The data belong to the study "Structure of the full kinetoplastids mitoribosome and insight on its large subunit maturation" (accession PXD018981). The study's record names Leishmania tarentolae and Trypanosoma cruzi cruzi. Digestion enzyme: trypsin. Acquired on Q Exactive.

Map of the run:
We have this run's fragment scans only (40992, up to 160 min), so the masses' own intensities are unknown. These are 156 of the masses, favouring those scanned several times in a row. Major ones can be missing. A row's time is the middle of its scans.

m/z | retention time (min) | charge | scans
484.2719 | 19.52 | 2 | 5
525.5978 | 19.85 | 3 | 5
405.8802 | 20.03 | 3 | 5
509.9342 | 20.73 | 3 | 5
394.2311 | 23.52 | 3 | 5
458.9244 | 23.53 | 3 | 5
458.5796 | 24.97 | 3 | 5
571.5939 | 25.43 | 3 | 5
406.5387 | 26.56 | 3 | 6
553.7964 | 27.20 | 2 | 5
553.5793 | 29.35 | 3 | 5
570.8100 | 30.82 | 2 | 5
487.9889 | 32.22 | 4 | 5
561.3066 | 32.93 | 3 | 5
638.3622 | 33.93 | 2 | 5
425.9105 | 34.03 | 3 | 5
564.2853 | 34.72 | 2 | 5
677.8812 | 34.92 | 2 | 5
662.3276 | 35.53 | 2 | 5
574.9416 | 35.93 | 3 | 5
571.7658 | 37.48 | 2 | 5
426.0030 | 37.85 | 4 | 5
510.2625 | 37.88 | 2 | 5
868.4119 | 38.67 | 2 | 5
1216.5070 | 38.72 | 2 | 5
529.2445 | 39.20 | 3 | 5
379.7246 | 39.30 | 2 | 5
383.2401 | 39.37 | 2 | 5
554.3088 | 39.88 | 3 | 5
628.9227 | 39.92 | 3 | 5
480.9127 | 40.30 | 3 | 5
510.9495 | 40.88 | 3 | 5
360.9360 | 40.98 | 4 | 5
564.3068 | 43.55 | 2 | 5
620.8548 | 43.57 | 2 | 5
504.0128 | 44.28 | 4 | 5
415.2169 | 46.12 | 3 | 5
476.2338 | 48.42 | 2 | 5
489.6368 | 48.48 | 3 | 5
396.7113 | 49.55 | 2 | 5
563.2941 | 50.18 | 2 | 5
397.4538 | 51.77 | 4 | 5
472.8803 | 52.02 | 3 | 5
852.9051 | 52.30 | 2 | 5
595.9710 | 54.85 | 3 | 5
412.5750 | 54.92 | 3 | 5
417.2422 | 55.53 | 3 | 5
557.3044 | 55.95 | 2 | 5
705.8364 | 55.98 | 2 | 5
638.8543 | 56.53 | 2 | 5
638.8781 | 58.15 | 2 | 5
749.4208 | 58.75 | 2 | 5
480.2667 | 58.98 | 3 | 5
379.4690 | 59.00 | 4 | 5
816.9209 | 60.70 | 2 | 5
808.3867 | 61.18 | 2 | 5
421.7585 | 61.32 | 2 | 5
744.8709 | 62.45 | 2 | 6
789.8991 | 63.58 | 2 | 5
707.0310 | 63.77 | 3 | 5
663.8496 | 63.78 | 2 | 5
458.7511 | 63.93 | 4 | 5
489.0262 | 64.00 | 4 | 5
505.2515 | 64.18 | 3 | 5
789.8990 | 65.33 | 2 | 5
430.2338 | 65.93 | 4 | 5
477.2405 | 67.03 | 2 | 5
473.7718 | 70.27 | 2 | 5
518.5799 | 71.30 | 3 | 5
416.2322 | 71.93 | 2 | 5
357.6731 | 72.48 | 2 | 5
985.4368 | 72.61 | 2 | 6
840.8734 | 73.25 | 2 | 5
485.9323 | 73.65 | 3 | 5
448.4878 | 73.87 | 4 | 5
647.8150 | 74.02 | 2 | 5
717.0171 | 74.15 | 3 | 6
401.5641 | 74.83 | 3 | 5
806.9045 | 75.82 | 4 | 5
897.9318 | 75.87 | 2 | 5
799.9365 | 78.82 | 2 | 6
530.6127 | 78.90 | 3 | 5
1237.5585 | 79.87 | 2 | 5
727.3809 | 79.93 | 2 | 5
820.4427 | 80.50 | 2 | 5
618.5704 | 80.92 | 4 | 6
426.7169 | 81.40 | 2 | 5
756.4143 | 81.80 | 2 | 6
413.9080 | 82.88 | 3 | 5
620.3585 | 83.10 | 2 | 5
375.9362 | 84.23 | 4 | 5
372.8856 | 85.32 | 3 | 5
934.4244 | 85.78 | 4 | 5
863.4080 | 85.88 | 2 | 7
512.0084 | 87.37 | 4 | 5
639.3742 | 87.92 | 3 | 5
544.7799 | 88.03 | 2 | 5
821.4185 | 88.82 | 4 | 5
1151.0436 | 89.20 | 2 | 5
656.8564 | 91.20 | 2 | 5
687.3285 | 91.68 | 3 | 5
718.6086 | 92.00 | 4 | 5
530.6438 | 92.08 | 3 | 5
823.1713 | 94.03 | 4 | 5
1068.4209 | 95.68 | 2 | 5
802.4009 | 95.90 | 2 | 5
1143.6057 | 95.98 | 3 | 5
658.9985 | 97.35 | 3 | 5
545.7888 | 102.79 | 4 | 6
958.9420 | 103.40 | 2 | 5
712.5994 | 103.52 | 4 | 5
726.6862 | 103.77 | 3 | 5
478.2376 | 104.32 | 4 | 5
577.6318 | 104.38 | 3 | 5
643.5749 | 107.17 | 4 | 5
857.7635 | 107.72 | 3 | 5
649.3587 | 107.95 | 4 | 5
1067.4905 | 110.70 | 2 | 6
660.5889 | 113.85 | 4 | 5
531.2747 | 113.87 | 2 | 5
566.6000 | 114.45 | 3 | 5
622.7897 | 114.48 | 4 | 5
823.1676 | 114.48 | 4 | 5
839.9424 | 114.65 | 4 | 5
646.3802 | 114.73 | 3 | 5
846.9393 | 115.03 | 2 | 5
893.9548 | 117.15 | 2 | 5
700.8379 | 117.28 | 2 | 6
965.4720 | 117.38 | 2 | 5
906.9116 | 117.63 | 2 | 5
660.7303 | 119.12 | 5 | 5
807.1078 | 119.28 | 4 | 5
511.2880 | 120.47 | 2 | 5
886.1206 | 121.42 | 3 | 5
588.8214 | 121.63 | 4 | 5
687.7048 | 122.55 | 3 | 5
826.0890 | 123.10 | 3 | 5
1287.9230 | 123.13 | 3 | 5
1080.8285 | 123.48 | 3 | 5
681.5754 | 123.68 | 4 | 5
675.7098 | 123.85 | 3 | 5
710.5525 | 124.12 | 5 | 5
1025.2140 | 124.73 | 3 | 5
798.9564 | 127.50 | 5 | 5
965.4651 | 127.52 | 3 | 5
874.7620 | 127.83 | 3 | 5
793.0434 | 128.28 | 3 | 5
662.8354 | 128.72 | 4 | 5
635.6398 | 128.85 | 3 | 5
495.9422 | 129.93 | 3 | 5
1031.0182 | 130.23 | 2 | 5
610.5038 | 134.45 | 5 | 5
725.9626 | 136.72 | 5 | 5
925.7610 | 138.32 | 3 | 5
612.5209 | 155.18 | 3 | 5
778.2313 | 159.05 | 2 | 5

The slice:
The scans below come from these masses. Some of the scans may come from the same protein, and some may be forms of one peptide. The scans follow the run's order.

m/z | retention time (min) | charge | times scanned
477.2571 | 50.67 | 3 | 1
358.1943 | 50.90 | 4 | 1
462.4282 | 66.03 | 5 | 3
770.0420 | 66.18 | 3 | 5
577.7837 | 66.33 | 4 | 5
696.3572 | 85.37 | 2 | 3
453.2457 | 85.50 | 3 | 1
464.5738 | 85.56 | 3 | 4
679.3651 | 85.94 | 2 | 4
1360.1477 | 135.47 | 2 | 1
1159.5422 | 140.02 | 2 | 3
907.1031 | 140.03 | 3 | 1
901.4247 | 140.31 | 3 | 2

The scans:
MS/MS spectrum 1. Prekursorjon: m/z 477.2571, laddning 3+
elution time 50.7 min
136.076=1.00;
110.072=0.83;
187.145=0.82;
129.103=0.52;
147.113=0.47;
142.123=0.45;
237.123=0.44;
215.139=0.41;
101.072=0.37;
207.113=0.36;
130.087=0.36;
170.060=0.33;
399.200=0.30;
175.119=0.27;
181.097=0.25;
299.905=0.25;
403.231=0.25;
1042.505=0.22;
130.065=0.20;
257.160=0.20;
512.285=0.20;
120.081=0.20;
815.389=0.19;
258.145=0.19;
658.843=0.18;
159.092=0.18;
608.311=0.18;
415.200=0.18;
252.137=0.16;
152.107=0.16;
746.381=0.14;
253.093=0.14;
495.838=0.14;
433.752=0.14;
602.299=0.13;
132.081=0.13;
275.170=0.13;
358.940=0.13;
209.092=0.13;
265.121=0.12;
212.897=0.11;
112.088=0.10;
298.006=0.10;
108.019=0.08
Hits: {"ITYADLRGHGAQK": "confident"}
Annotation: 101.072 is imm(Q) | 110.072 is imm(H) | 112.088 is imm(R-NH3) | 129.103 is y1-H2O | 130.087 is y1-NH3 | 136.076 is imm(Y) | 147.113 is y1 | 187.145 is a2 | 215.139 is b2 | 237.123 is TY-CO internal | 257.160 is y2-H2O | 258.145 is y2-NH3 | 265.121 is TY internal | 275.170 is y2 | 403.231 is y4 | 433.752 is y8++ | 608.311 is y11++ | 658.843 is y12++

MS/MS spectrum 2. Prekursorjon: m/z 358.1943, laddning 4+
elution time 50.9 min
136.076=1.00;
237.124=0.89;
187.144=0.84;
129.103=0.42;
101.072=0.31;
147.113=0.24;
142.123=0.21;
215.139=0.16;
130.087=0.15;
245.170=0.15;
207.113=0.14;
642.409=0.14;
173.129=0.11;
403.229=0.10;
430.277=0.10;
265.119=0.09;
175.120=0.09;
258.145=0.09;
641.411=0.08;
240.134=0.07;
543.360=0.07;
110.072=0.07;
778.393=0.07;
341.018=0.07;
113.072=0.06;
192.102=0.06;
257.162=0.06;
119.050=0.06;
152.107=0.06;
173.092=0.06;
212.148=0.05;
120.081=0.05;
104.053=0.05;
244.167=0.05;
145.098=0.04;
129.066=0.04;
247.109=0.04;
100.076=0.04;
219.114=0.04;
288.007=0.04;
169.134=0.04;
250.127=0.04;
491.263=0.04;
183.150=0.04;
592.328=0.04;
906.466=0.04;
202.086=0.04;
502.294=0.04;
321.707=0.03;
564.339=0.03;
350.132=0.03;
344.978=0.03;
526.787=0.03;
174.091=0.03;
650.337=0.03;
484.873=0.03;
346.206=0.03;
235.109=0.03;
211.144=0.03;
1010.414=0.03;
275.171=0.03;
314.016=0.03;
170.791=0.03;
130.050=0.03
Same neutral mass as scan 1, at another charge and at about the same time. Recurring here: that scan's b2, y1, y2 and y4.
Hits: {"ITYADLRGHGAQK": "confident"}
Annotation: 101.072 is imm(Q) | 110.072 is imm(H) | 129.103 is y1-H2O | 130.087 is y1-NH3 | 136.076 is imm(Y) | 147.113 is y1 | 187.144 is a2 | 215.139 is b2 | 257.162 is y2-H2O | 258.145 is y2-NH3 | 275.171 is y2 | 346.206 is y3 | 350.132 is YAD internal | 403.229 is y4 | 491.263 is y9++ | 526.787 is y10++

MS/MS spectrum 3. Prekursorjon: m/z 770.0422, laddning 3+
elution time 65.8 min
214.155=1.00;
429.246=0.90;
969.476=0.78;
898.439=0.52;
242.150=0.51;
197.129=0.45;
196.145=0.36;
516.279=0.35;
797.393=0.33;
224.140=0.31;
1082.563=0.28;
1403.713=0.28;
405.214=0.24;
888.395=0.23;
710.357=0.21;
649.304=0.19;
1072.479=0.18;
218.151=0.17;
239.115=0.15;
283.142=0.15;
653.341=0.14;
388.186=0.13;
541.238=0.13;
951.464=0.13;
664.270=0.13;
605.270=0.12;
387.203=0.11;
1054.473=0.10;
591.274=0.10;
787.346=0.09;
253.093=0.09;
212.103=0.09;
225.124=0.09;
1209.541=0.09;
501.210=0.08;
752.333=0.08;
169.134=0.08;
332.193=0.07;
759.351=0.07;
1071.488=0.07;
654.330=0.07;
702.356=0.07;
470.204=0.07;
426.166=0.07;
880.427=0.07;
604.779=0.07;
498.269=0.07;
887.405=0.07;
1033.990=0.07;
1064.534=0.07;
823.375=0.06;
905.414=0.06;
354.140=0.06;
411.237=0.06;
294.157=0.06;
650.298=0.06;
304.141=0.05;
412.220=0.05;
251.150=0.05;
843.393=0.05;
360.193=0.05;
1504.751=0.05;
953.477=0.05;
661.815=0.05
Hits: {"QLYFDHTPSHLATSGHSPNAK": "confident"}
Annotation: 212.103 is PN internal | 214.155 is a2 | 218.151 is y2 | 224.140 is b2-H2O | 225.124 is b2-NH3 | 239.115 is HT internal | 242.150 is b2 | 251.150 is HL internal | 253.093 is DH internal | 283.142 is PNA internal | 332.193 is y3 | 354.140 is DHT internal | 387.203 is b3-H2O | 388.186 is b3-NH3 | 405.214 is b3 | 411.237 is y4-H2O | 412.220 is y4-NH3 | 426.166 is YFD internal | 429.246 is y4 | 498.269 is y5-H2O | 501.210 is FDHT internal | 516.279 is y5 | 604.779 is b10-H2O++ | 605.270 is b10-NH3++ | 649.304 is b5-H2O | 653.341 is y6 | 661.815 is b11-NH3++ | 702.356 is y14++ | 710.357 is y7 | 787.346 is b6-NH3 | 797.393 is y8 | 880.427 is y9-H2O | 887.405 is b7-H2O | 888.395 is b7-NH3 | 898.439 is y9 | 905.414 is b7 | 951.464 is y10-H2O | 969.476 is y10 | 1033.990 is y19++ | 1071.488 is b9-H2O | 1072.479 is b9-NH3 | 1082.563 is y11 | 1209.541 is b10-NH3 | 1403.713 is y14 | 1504.751 is y15

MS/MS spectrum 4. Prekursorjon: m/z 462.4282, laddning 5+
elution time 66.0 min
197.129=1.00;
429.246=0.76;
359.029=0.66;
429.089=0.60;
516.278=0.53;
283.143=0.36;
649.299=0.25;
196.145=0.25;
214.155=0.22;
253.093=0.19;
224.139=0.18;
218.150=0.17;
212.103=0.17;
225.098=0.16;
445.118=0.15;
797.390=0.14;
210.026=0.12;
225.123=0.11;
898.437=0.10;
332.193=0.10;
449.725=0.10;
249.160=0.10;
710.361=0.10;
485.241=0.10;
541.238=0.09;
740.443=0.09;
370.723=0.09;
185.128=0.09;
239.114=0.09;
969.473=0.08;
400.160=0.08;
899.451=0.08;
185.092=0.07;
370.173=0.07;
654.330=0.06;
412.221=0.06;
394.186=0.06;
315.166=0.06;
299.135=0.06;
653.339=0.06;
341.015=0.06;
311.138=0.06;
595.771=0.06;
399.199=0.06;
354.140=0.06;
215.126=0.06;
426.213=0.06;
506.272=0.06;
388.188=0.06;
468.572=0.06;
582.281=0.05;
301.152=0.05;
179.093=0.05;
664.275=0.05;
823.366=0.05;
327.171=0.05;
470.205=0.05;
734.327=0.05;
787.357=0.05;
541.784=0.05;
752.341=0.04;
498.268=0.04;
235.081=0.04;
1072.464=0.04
The same neutral mass as scan 3, in a different charge state and at about the same time. The peaks in common include scan 3's y3, y4, y5, y6, y7, y8, y9 and y10.
Hits: {"QLYFDHTPSHLATSGHSPNAK": "confident"}
Annotation: 214.155 is a2 | 215.126 is y4++ | 218.150 is y2 | 224.139 is b2-H2O | 225.123 is b2-NH3 | 299.135 is SPN internal | 315.166 is y3-NH3 | 327.171 is y6++ | 332.193 is y3 | 354.140 is DHT internal | 370.173 is SPNA internal | 388.188 is b3-NH3 | 399.199 is y8++ | 400.160 is FDH internal | 412.221 is y4-NH3 | 429.246 is y4 | 449.725 is y9++ | 468.572 is y14+++ | 485.241 is y10++ | 498.268 is y5-H2O | 506.272 is PSHLA internal | 516.278 is y5 | 541.784 is y11++ | 649.299 is b5-H2O | 653.339 is y6 | 710.361 is y7 | 797.390 is y8 | 898.437 is y9 | 969.473 is y10 | 1072.464 is b9-NH3

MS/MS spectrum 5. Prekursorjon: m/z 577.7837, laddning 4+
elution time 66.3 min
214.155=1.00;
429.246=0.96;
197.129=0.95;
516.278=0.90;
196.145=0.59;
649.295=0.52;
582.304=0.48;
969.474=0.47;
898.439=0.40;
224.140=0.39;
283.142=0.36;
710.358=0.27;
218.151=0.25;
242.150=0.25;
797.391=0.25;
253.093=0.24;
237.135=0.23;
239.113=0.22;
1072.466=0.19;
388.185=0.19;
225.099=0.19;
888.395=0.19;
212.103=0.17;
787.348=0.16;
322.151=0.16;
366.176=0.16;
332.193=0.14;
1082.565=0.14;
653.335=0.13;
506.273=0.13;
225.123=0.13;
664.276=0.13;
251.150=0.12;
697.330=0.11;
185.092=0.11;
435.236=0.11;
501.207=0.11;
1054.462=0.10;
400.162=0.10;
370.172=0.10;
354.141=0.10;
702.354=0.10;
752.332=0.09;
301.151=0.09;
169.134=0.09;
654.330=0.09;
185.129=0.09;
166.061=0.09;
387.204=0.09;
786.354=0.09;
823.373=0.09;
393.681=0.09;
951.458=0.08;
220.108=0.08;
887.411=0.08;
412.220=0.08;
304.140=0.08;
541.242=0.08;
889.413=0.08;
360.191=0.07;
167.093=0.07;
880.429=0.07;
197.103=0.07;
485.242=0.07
Same neutral mass as scan 3, at another charge and at about the same time. Shared peaks include scan 3's y5, y6, y7, y8, y9, y10, y11 and y14++.
Hits: {"QLYFDHTPSHLATSGHSPNAK": "confident"}
Annotation: 185.092 is PS internal | 185.129 is LA internal | 197.103 is SH-CO internal | 212.103 is PN internal | 214.155 is a2 | 218.151 is y2 | 224.140 is b2-H2O | 225.099 is SH internal | 225.123 is b2-NH3 | 239.113 is HT internal | 242.150 is b2 | 251.150 is HL internal | 253.093 is DH internal | 283.142 is PNA internal | 304.140 is PSH-H2O internal | 322.151 is PSH internal | 332.193 is y3 | 354.141 is DHT internal | 370.172 is SPNA internal | 387.204 is b3-H2O | 388.185 is b3-NH3 | 393.681 is b6-H2O++ | 400.162 is FDH internal | 412.220 is y4-NH3 | 429.246 is y4 | 435.236 is PSHL internal | 485.242 is y10++ | 501.207 is FDHT internal | 506.273 is PSHLA internal | 516.278 is y5 | 649.295 is b5-H2O | 653.335 is y6 | 697.330 is b12-NH3++ | 702.354 is y14++ | 710.358 is y7 | 786.354 is b6-H2O | 787.348 is b6-NH3 | 797.391 is y8 | 880.429 is y9-H2O | 887.411 is b7-H2O | 888.395 is b7-NH3 | 898.439 is y9 | 951.458 is y10-H2O | 969.474 is y10 | 1072.466 is b9-NH3 | 1082.565 is y11

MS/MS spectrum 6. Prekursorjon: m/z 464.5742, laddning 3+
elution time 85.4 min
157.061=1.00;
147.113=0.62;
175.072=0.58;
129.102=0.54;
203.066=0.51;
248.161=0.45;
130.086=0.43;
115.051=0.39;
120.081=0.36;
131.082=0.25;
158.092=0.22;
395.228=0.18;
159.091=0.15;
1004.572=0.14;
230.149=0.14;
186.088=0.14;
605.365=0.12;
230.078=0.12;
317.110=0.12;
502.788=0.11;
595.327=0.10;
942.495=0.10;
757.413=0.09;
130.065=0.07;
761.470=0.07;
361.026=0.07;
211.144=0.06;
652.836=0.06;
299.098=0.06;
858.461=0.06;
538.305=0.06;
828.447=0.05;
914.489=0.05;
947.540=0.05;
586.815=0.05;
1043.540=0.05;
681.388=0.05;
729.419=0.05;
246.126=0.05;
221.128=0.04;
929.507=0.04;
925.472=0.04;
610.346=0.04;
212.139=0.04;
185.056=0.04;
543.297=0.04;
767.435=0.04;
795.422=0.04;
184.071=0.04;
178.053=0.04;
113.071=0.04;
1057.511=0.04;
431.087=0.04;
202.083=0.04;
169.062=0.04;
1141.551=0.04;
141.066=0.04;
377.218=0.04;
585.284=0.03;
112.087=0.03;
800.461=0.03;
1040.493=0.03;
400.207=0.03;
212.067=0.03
Hits: {"SDNAGWRPIFTK": "confident"}
Annotation: 112.087 is imm(R-NH3) | 120.081 is imm(F) | 129.102 is y1-H2O | 130.086 is y1-NH3 | 147.113 is y1 | 158.092 is NA-CO internal | 159.091 is imm(W) | 175.072 is a2 | 185.056 is b2-H2O | 186.088 is NA internal | 202.083 is DN-CO internal | 203.066 is b2 | 211.144 is PI internal | 230.078 is DN internal | 230.149 is y2-H2O | 248.161 is y2 | 299.098 is b3-H2O | 317.110 is b3 | 377.218 is y3-H2O | 395.228 is y3 | 400.207 is GWR internal | 502.788 is y8++ | 538.305 is y9++ | 586.815 is y10-NH3++ | 595.327 is y10++ | 605.365 is y5 | 652.836 is y11++ | 761.470 is y6 | 947.540 is y7 | 1004.572 is y8

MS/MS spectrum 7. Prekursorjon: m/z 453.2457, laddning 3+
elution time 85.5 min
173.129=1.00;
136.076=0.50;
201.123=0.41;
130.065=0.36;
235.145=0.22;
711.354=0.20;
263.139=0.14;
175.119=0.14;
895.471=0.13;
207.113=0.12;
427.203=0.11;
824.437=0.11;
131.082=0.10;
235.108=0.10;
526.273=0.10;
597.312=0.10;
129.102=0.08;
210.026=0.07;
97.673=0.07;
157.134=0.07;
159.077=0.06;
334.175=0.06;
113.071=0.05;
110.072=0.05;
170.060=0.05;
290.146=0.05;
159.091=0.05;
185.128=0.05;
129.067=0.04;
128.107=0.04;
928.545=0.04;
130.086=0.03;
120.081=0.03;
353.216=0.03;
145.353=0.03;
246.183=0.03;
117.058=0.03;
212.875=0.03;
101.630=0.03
Hits: {"SLVYALNAVHDR": "confident"}
Annotation: 110.072 is imm(H) | 136.076 is imm(Y) | 157.134 is AL-CO internal | 173.129 is a2 | 175.119 is y1 | 185.128 is AL internal | 201.123 is b2 | 207.113 is YA-CO internal | 235.108 is YA internal | 235.145 is VY-CO internal | 263.139 is VY internal | 290.146 is y2 | 334.175 is VYA internal | 427.203 is y3 | 526.273 is y4 | 597.312 is y5 | 711.354 is y6 | 824.437 is y7 | 895.471 is y8

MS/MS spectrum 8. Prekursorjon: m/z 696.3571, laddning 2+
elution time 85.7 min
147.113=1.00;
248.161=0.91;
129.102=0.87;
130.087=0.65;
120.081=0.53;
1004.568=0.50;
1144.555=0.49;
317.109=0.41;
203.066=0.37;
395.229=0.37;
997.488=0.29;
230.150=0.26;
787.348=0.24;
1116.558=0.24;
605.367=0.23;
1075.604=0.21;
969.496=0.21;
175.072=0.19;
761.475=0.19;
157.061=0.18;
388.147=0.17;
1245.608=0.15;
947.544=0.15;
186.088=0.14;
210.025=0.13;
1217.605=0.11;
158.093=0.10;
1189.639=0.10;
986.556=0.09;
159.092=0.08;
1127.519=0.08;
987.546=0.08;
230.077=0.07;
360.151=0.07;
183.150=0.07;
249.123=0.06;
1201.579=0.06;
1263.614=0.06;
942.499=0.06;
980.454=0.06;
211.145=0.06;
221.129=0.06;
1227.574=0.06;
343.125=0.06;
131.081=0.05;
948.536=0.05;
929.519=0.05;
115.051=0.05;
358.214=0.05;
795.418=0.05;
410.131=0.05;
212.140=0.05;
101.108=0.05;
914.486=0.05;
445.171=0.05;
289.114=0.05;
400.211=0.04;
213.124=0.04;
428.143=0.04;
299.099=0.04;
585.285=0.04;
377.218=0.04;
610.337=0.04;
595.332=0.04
Same neutral mass as scan 6, in a different charge state and at about the same time. Shared peaks include scan 6's y1, y2, y3, y5, y6, y7, y8 and y10++.
Hits: {"SDNAGWRPIFTK": "confident"}
Annotation: 101.108 is imm(K) | 120.081 is imm(F) | 129.102 is y1-H2O | 130.087 is y1-NH3 | 147.113 is y1 | 158.093 is NA-CO internal | 159.092 is imm(W) | 175.072 is a2 | 183.150 is PI-CO internal | 186.088 is NA internal | 203.066 is b2 | 211.145 is PI internal | 221.129 is FT-CO internal | 230.077 is DN internal | 230.150 is y2-H2O | 248.161 is y2 | 249.123 is FT internal | 289.114 is a3 | 299.099 is b3-H2O | 317.109 is b3 | 358.214 is PIF internal | 360.151 is a4 | 377.218 is y3-H2O | 388.147 is b4 | 395.229 is y3 | 400.211 is GWR internal | 428.143 is b5-NH3 | 445.171 is b5 | 595.332 is y10++ | 605.367 is y5 | 761.475 is y6 | 787.348 is b7 | 947.544 is y7 | 969.496 is a9 | 980.454 is b9-NH3 | 986.556 is y8-H2O | 987.546 is y8-NH3 | 997.488 is b9 | 1004.568 is y8 | 1075.604 is y9 | 1116.558 is a10 | 1127.519 is b10-NH3 | 1144.555 is b10 | 1189.639 is y10 | 1217.605 is a11 | 1245.608 is b11

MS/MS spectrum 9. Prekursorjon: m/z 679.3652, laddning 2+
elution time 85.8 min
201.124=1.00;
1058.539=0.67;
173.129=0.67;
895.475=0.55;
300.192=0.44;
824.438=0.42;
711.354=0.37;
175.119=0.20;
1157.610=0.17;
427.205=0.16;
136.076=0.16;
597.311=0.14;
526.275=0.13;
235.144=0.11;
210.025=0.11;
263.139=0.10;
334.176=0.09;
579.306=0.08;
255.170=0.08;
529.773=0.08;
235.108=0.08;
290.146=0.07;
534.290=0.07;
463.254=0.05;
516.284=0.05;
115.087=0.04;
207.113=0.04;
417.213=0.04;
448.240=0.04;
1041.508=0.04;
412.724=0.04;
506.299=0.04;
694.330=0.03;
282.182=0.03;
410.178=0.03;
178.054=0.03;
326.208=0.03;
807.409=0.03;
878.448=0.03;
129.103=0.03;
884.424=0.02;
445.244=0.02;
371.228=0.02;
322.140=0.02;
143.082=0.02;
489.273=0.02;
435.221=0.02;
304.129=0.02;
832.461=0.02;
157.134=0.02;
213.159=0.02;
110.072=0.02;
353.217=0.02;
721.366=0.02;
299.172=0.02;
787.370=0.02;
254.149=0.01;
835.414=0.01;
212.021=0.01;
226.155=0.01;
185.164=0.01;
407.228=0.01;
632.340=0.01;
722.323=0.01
Same neutral mass as scan 7, in a different charge state and at about the same time. Shared peaks include scan 7's y1, y2, y3, y4, y5, y6, y7 and y8.
Hits: {"SLVYALNAVHDR": "confident"}
Annotation: 110.072 is imm(H) | 136.076 is imm(Y) | 173.129 is a2 | 175.119 is y1 | 185.164 is LV-CO internal | 201.124 is b2 | 207.113 is YA-CO internal | 213.159 is LV internal | 235.108 is YA internal | 235.144 is VY-CO internal | 263.139 is VY internal | 282.182 is b3-H2O | 290.146 is y2 | 299.172 is ALN internal | 300.192 is b3 | 334.176 is VYA internal | 410.178 is y3-NH3 | 412.724 is y7++ | 427.205 is y3 | 445.244 is b4-H2O | 448.240 is y8++ | 463.254 is b4 | 506.299 is a5 | 516.284 is b5-H2O | 526.275 is y4 | 529.773 is y9++ | 534.290 is b5 | 579.306 is y10++ | 597.311 is y5 | 694.330 is y6-NH3 | 711.354 is y6 | 807.409 is y7-NH3 | 824.438 is y7 | 832.461 is b8 | 878.448 is y8-NH3 | 895.475 is y8 | 1041.508 is y9-NH3 | 1058.539 is y9 | 1157.610 is y10

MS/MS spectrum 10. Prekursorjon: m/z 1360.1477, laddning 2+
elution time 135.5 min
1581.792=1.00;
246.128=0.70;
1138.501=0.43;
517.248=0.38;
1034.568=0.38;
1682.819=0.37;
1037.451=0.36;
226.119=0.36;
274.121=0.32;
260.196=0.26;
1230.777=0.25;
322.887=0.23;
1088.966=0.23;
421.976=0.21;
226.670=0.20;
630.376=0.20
Hits: {"C(+57.02)LKDGWNYTPSFDTPQWSYLLK": "fairly confident"}
Annotation: 226.119 is PQ internal | 246.128 is a2 | 260.196 is y2 | 274.121 is b2 | 517.248 is b4 | 1034.568 is y8 | 1037.451 is b8 | 1138.501 is b9 | 1581.792 is y13 | 1682.819 is y14

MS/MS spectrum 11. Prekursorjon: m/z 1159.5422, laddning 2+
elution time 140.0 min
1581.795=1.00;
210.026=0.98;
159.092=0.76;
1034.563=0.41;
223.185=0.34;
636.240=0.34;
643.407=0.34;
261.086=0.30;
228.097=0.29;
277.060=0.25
Compared with scan 10, this peptide measures about 401.21 Da lighter. Shared peaks include that scan's y8 and y13. Shifted by that mass: scan 10's b8 to 636.240 (b5 here).
Hits: {"DGWNYTPSFDTPQWSYLLK": "tentative"}
Annotation: 159.092 is imm(W) | 636.240 is b5 | 1034.563 is y8 | 1581.795 is y13

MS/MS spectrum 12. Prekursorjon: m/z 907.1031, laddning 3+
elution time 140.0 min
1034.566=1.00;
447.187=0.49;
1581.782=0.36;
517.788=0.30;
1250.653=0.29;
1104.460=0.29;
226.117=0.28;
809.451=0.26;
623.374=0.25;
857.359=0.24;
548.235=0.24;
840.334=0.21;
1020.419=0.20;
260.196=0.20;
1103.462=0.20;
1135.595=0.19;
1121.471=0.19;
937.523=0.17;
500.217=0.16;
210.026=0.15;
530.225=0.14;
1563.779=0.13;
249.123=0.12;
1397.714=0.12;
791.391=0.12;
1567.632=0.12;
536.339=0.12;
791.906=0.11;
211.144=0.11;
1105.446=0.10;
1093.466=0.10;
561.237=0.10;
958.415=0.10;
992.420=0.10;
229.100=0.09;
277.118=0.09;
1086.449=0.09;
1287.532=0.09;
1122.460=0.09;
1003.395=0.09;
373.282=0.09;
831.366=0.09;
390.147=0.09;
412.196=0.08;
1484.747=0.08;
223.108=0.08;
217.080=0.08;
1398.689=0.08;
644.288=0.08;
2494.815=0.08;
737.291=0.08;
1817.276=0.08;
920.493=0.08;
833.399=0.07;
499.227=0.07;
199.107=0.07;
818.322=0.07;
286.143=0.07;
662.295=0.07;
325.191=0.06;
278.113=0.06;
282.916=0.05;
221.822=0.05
Same neutral mass as scan 10, in a different charge state, but 5 min later. Shared peaks include that scan's y2, y8 and y13.
Hits: {"C(+57.02)LKDGWNYTPSFDTPQWSYLLK": "confident"}
Annotation: 199.107 is TP internal | 217.080 is DT internal | 226.117 is PQ internal | 260.196 is y2 | 278.113 is NY internal | 373.282 is y3 | 412.196 is PQW internal | 447.187 is PSFD internal | 499.227 is b4-H2O | 500.217 is b4-NH3 | 517.788 is y8++ | 536.339 is y4 | 548.235 is PSFDT internal | 561.237 is b9-NH3++ | 623.374 is y5 | 662.295 is PQWSY internal | 791.391 is y13++ | 809.451 is y6 | 833.399 is y14-NH3++ | 857.359 is b7-NH3 | 920.493 is y7-NH3 | 937.523 is y7 | 1020.419 is b8-NH3 | 1034.566 is y8 | 1121.471 is b9-NH3 | 1135.595 is y9 | 1250.653 is y10 | 1397.714 is y11 | 1484.747 is y12 | 1563.779 is y13-H2O | 1567.632 is b13-NH3 | 1581.782 is y13

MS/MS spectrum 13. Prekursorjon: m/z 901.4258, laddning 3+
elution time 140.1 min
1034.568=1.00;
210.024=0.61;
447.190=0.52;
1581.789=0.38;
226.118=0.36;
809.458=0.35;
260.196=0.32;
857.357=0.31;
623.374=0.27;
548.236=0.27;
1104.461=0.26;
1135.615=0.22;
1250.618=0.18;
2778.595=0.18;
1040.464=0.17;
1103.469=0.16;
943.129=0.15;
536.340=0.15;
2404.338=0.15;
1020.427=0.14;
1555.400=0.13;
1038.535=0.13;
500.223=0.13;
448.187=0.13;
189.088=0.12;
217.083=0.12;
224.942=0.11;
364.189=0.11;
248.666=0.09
Relative to scan 10, the neutral mass is about 17.03 Da lighter. Shared peaks include scan 10's y2, y8 and y13. Moved by the same mass: that scan's b4 to 500.223, b8 to 1020.427.
Hits: {"C(+39.99)LKDGWNYTPSFDTPQWSYLLK": "leaning"}
Annotation: 189.088 is DT-CO internal | 217.083 is DT internal | 226.118 is PQ internal | 260.196 is y2 | 364.189 is SYL internal | 447.190 is PSFD internal | 500.223 is b4 | 536.340 is y4 | 548.236 is PSFDT internal | 623.374 is y5 | 809.458 is y6 | 857.357 is b7 | 1020.427 is b8 | 1034.568 is y8 | 1040.464 is b17++ | 1103.469 is b9-H2O | 1104.461 is b9-NH3 | 1135.615 is y9 | 1250.618 is y10 | 1581.789 is y13

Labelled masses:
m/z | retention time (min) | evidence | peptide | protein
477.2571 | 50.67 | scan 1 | ITYADLRGHGAQK | Uncharacterized protein (A0A640KLP6)
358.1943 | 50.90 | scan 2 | ITYADLRGHGAQK | Uncharacterized protein (A0A640KLP6)
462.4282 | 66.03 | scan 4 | QLYFDHTPSHLATSGHSPNAK | Uncharacterized protein (A0A640KLP6)
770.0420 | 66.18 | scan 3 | QLYFDHTPSHLATSGHSPNAK | Uncharacterized protein (A0A640KLP6)
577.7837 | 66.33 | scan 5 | QLYFDHTPSHLATSGHSPNAK | Uncharacterized protein (A0A640KLP6)
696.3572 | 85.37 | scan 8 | SDNAGWRPIFTK | Uncharacterized protein (A0A640KLP6)
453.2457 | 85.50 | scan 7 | SLVYALNAVHDR | Uncharacterized protein (A0A640KLP6)
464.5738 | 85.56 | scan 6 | SDNAGWRPIFTK | Uncharacterized protein (A0A640KLP6)
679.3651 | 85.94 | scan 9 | SLVYALNAVHDR | Uncharacterized protein (A0A640KLP6)
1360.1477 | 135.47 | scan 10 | C(+57.02)LKDGWNYTPSFDTPQWSYLLK | Uncharacterized protein (A0A640KLP6)
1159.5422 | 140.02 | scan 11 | DGWNYTPSFDTPQWSYLLK (uncertain) | Uncharacterized protein (A0A640KLP6), if the peptide is right
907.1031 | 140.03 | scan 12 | C(+57.02)LKDGWNYTPSFDTPQWSYLLK | Uncharacterized protein (A0A640KLP6)
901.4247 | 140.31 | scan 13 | C(+39.99)LKDGWNYTPSFDTPQWSYLLK (uncertain) | Uncharacterized protein (A0A640KLP6), if the peptide is right

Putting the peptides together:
- Scans 1, 2, 3, 4, 5, 6, 7, 8, 9, 10 and 12: 5 peptides of Uncharacterized protein (LtaPh_3007200, A0A640KLP6). These scans cover residues 173-206, 238-249, 272-284 and 315-335 of its 397 residues. Scans 11 and 13 may belong here too.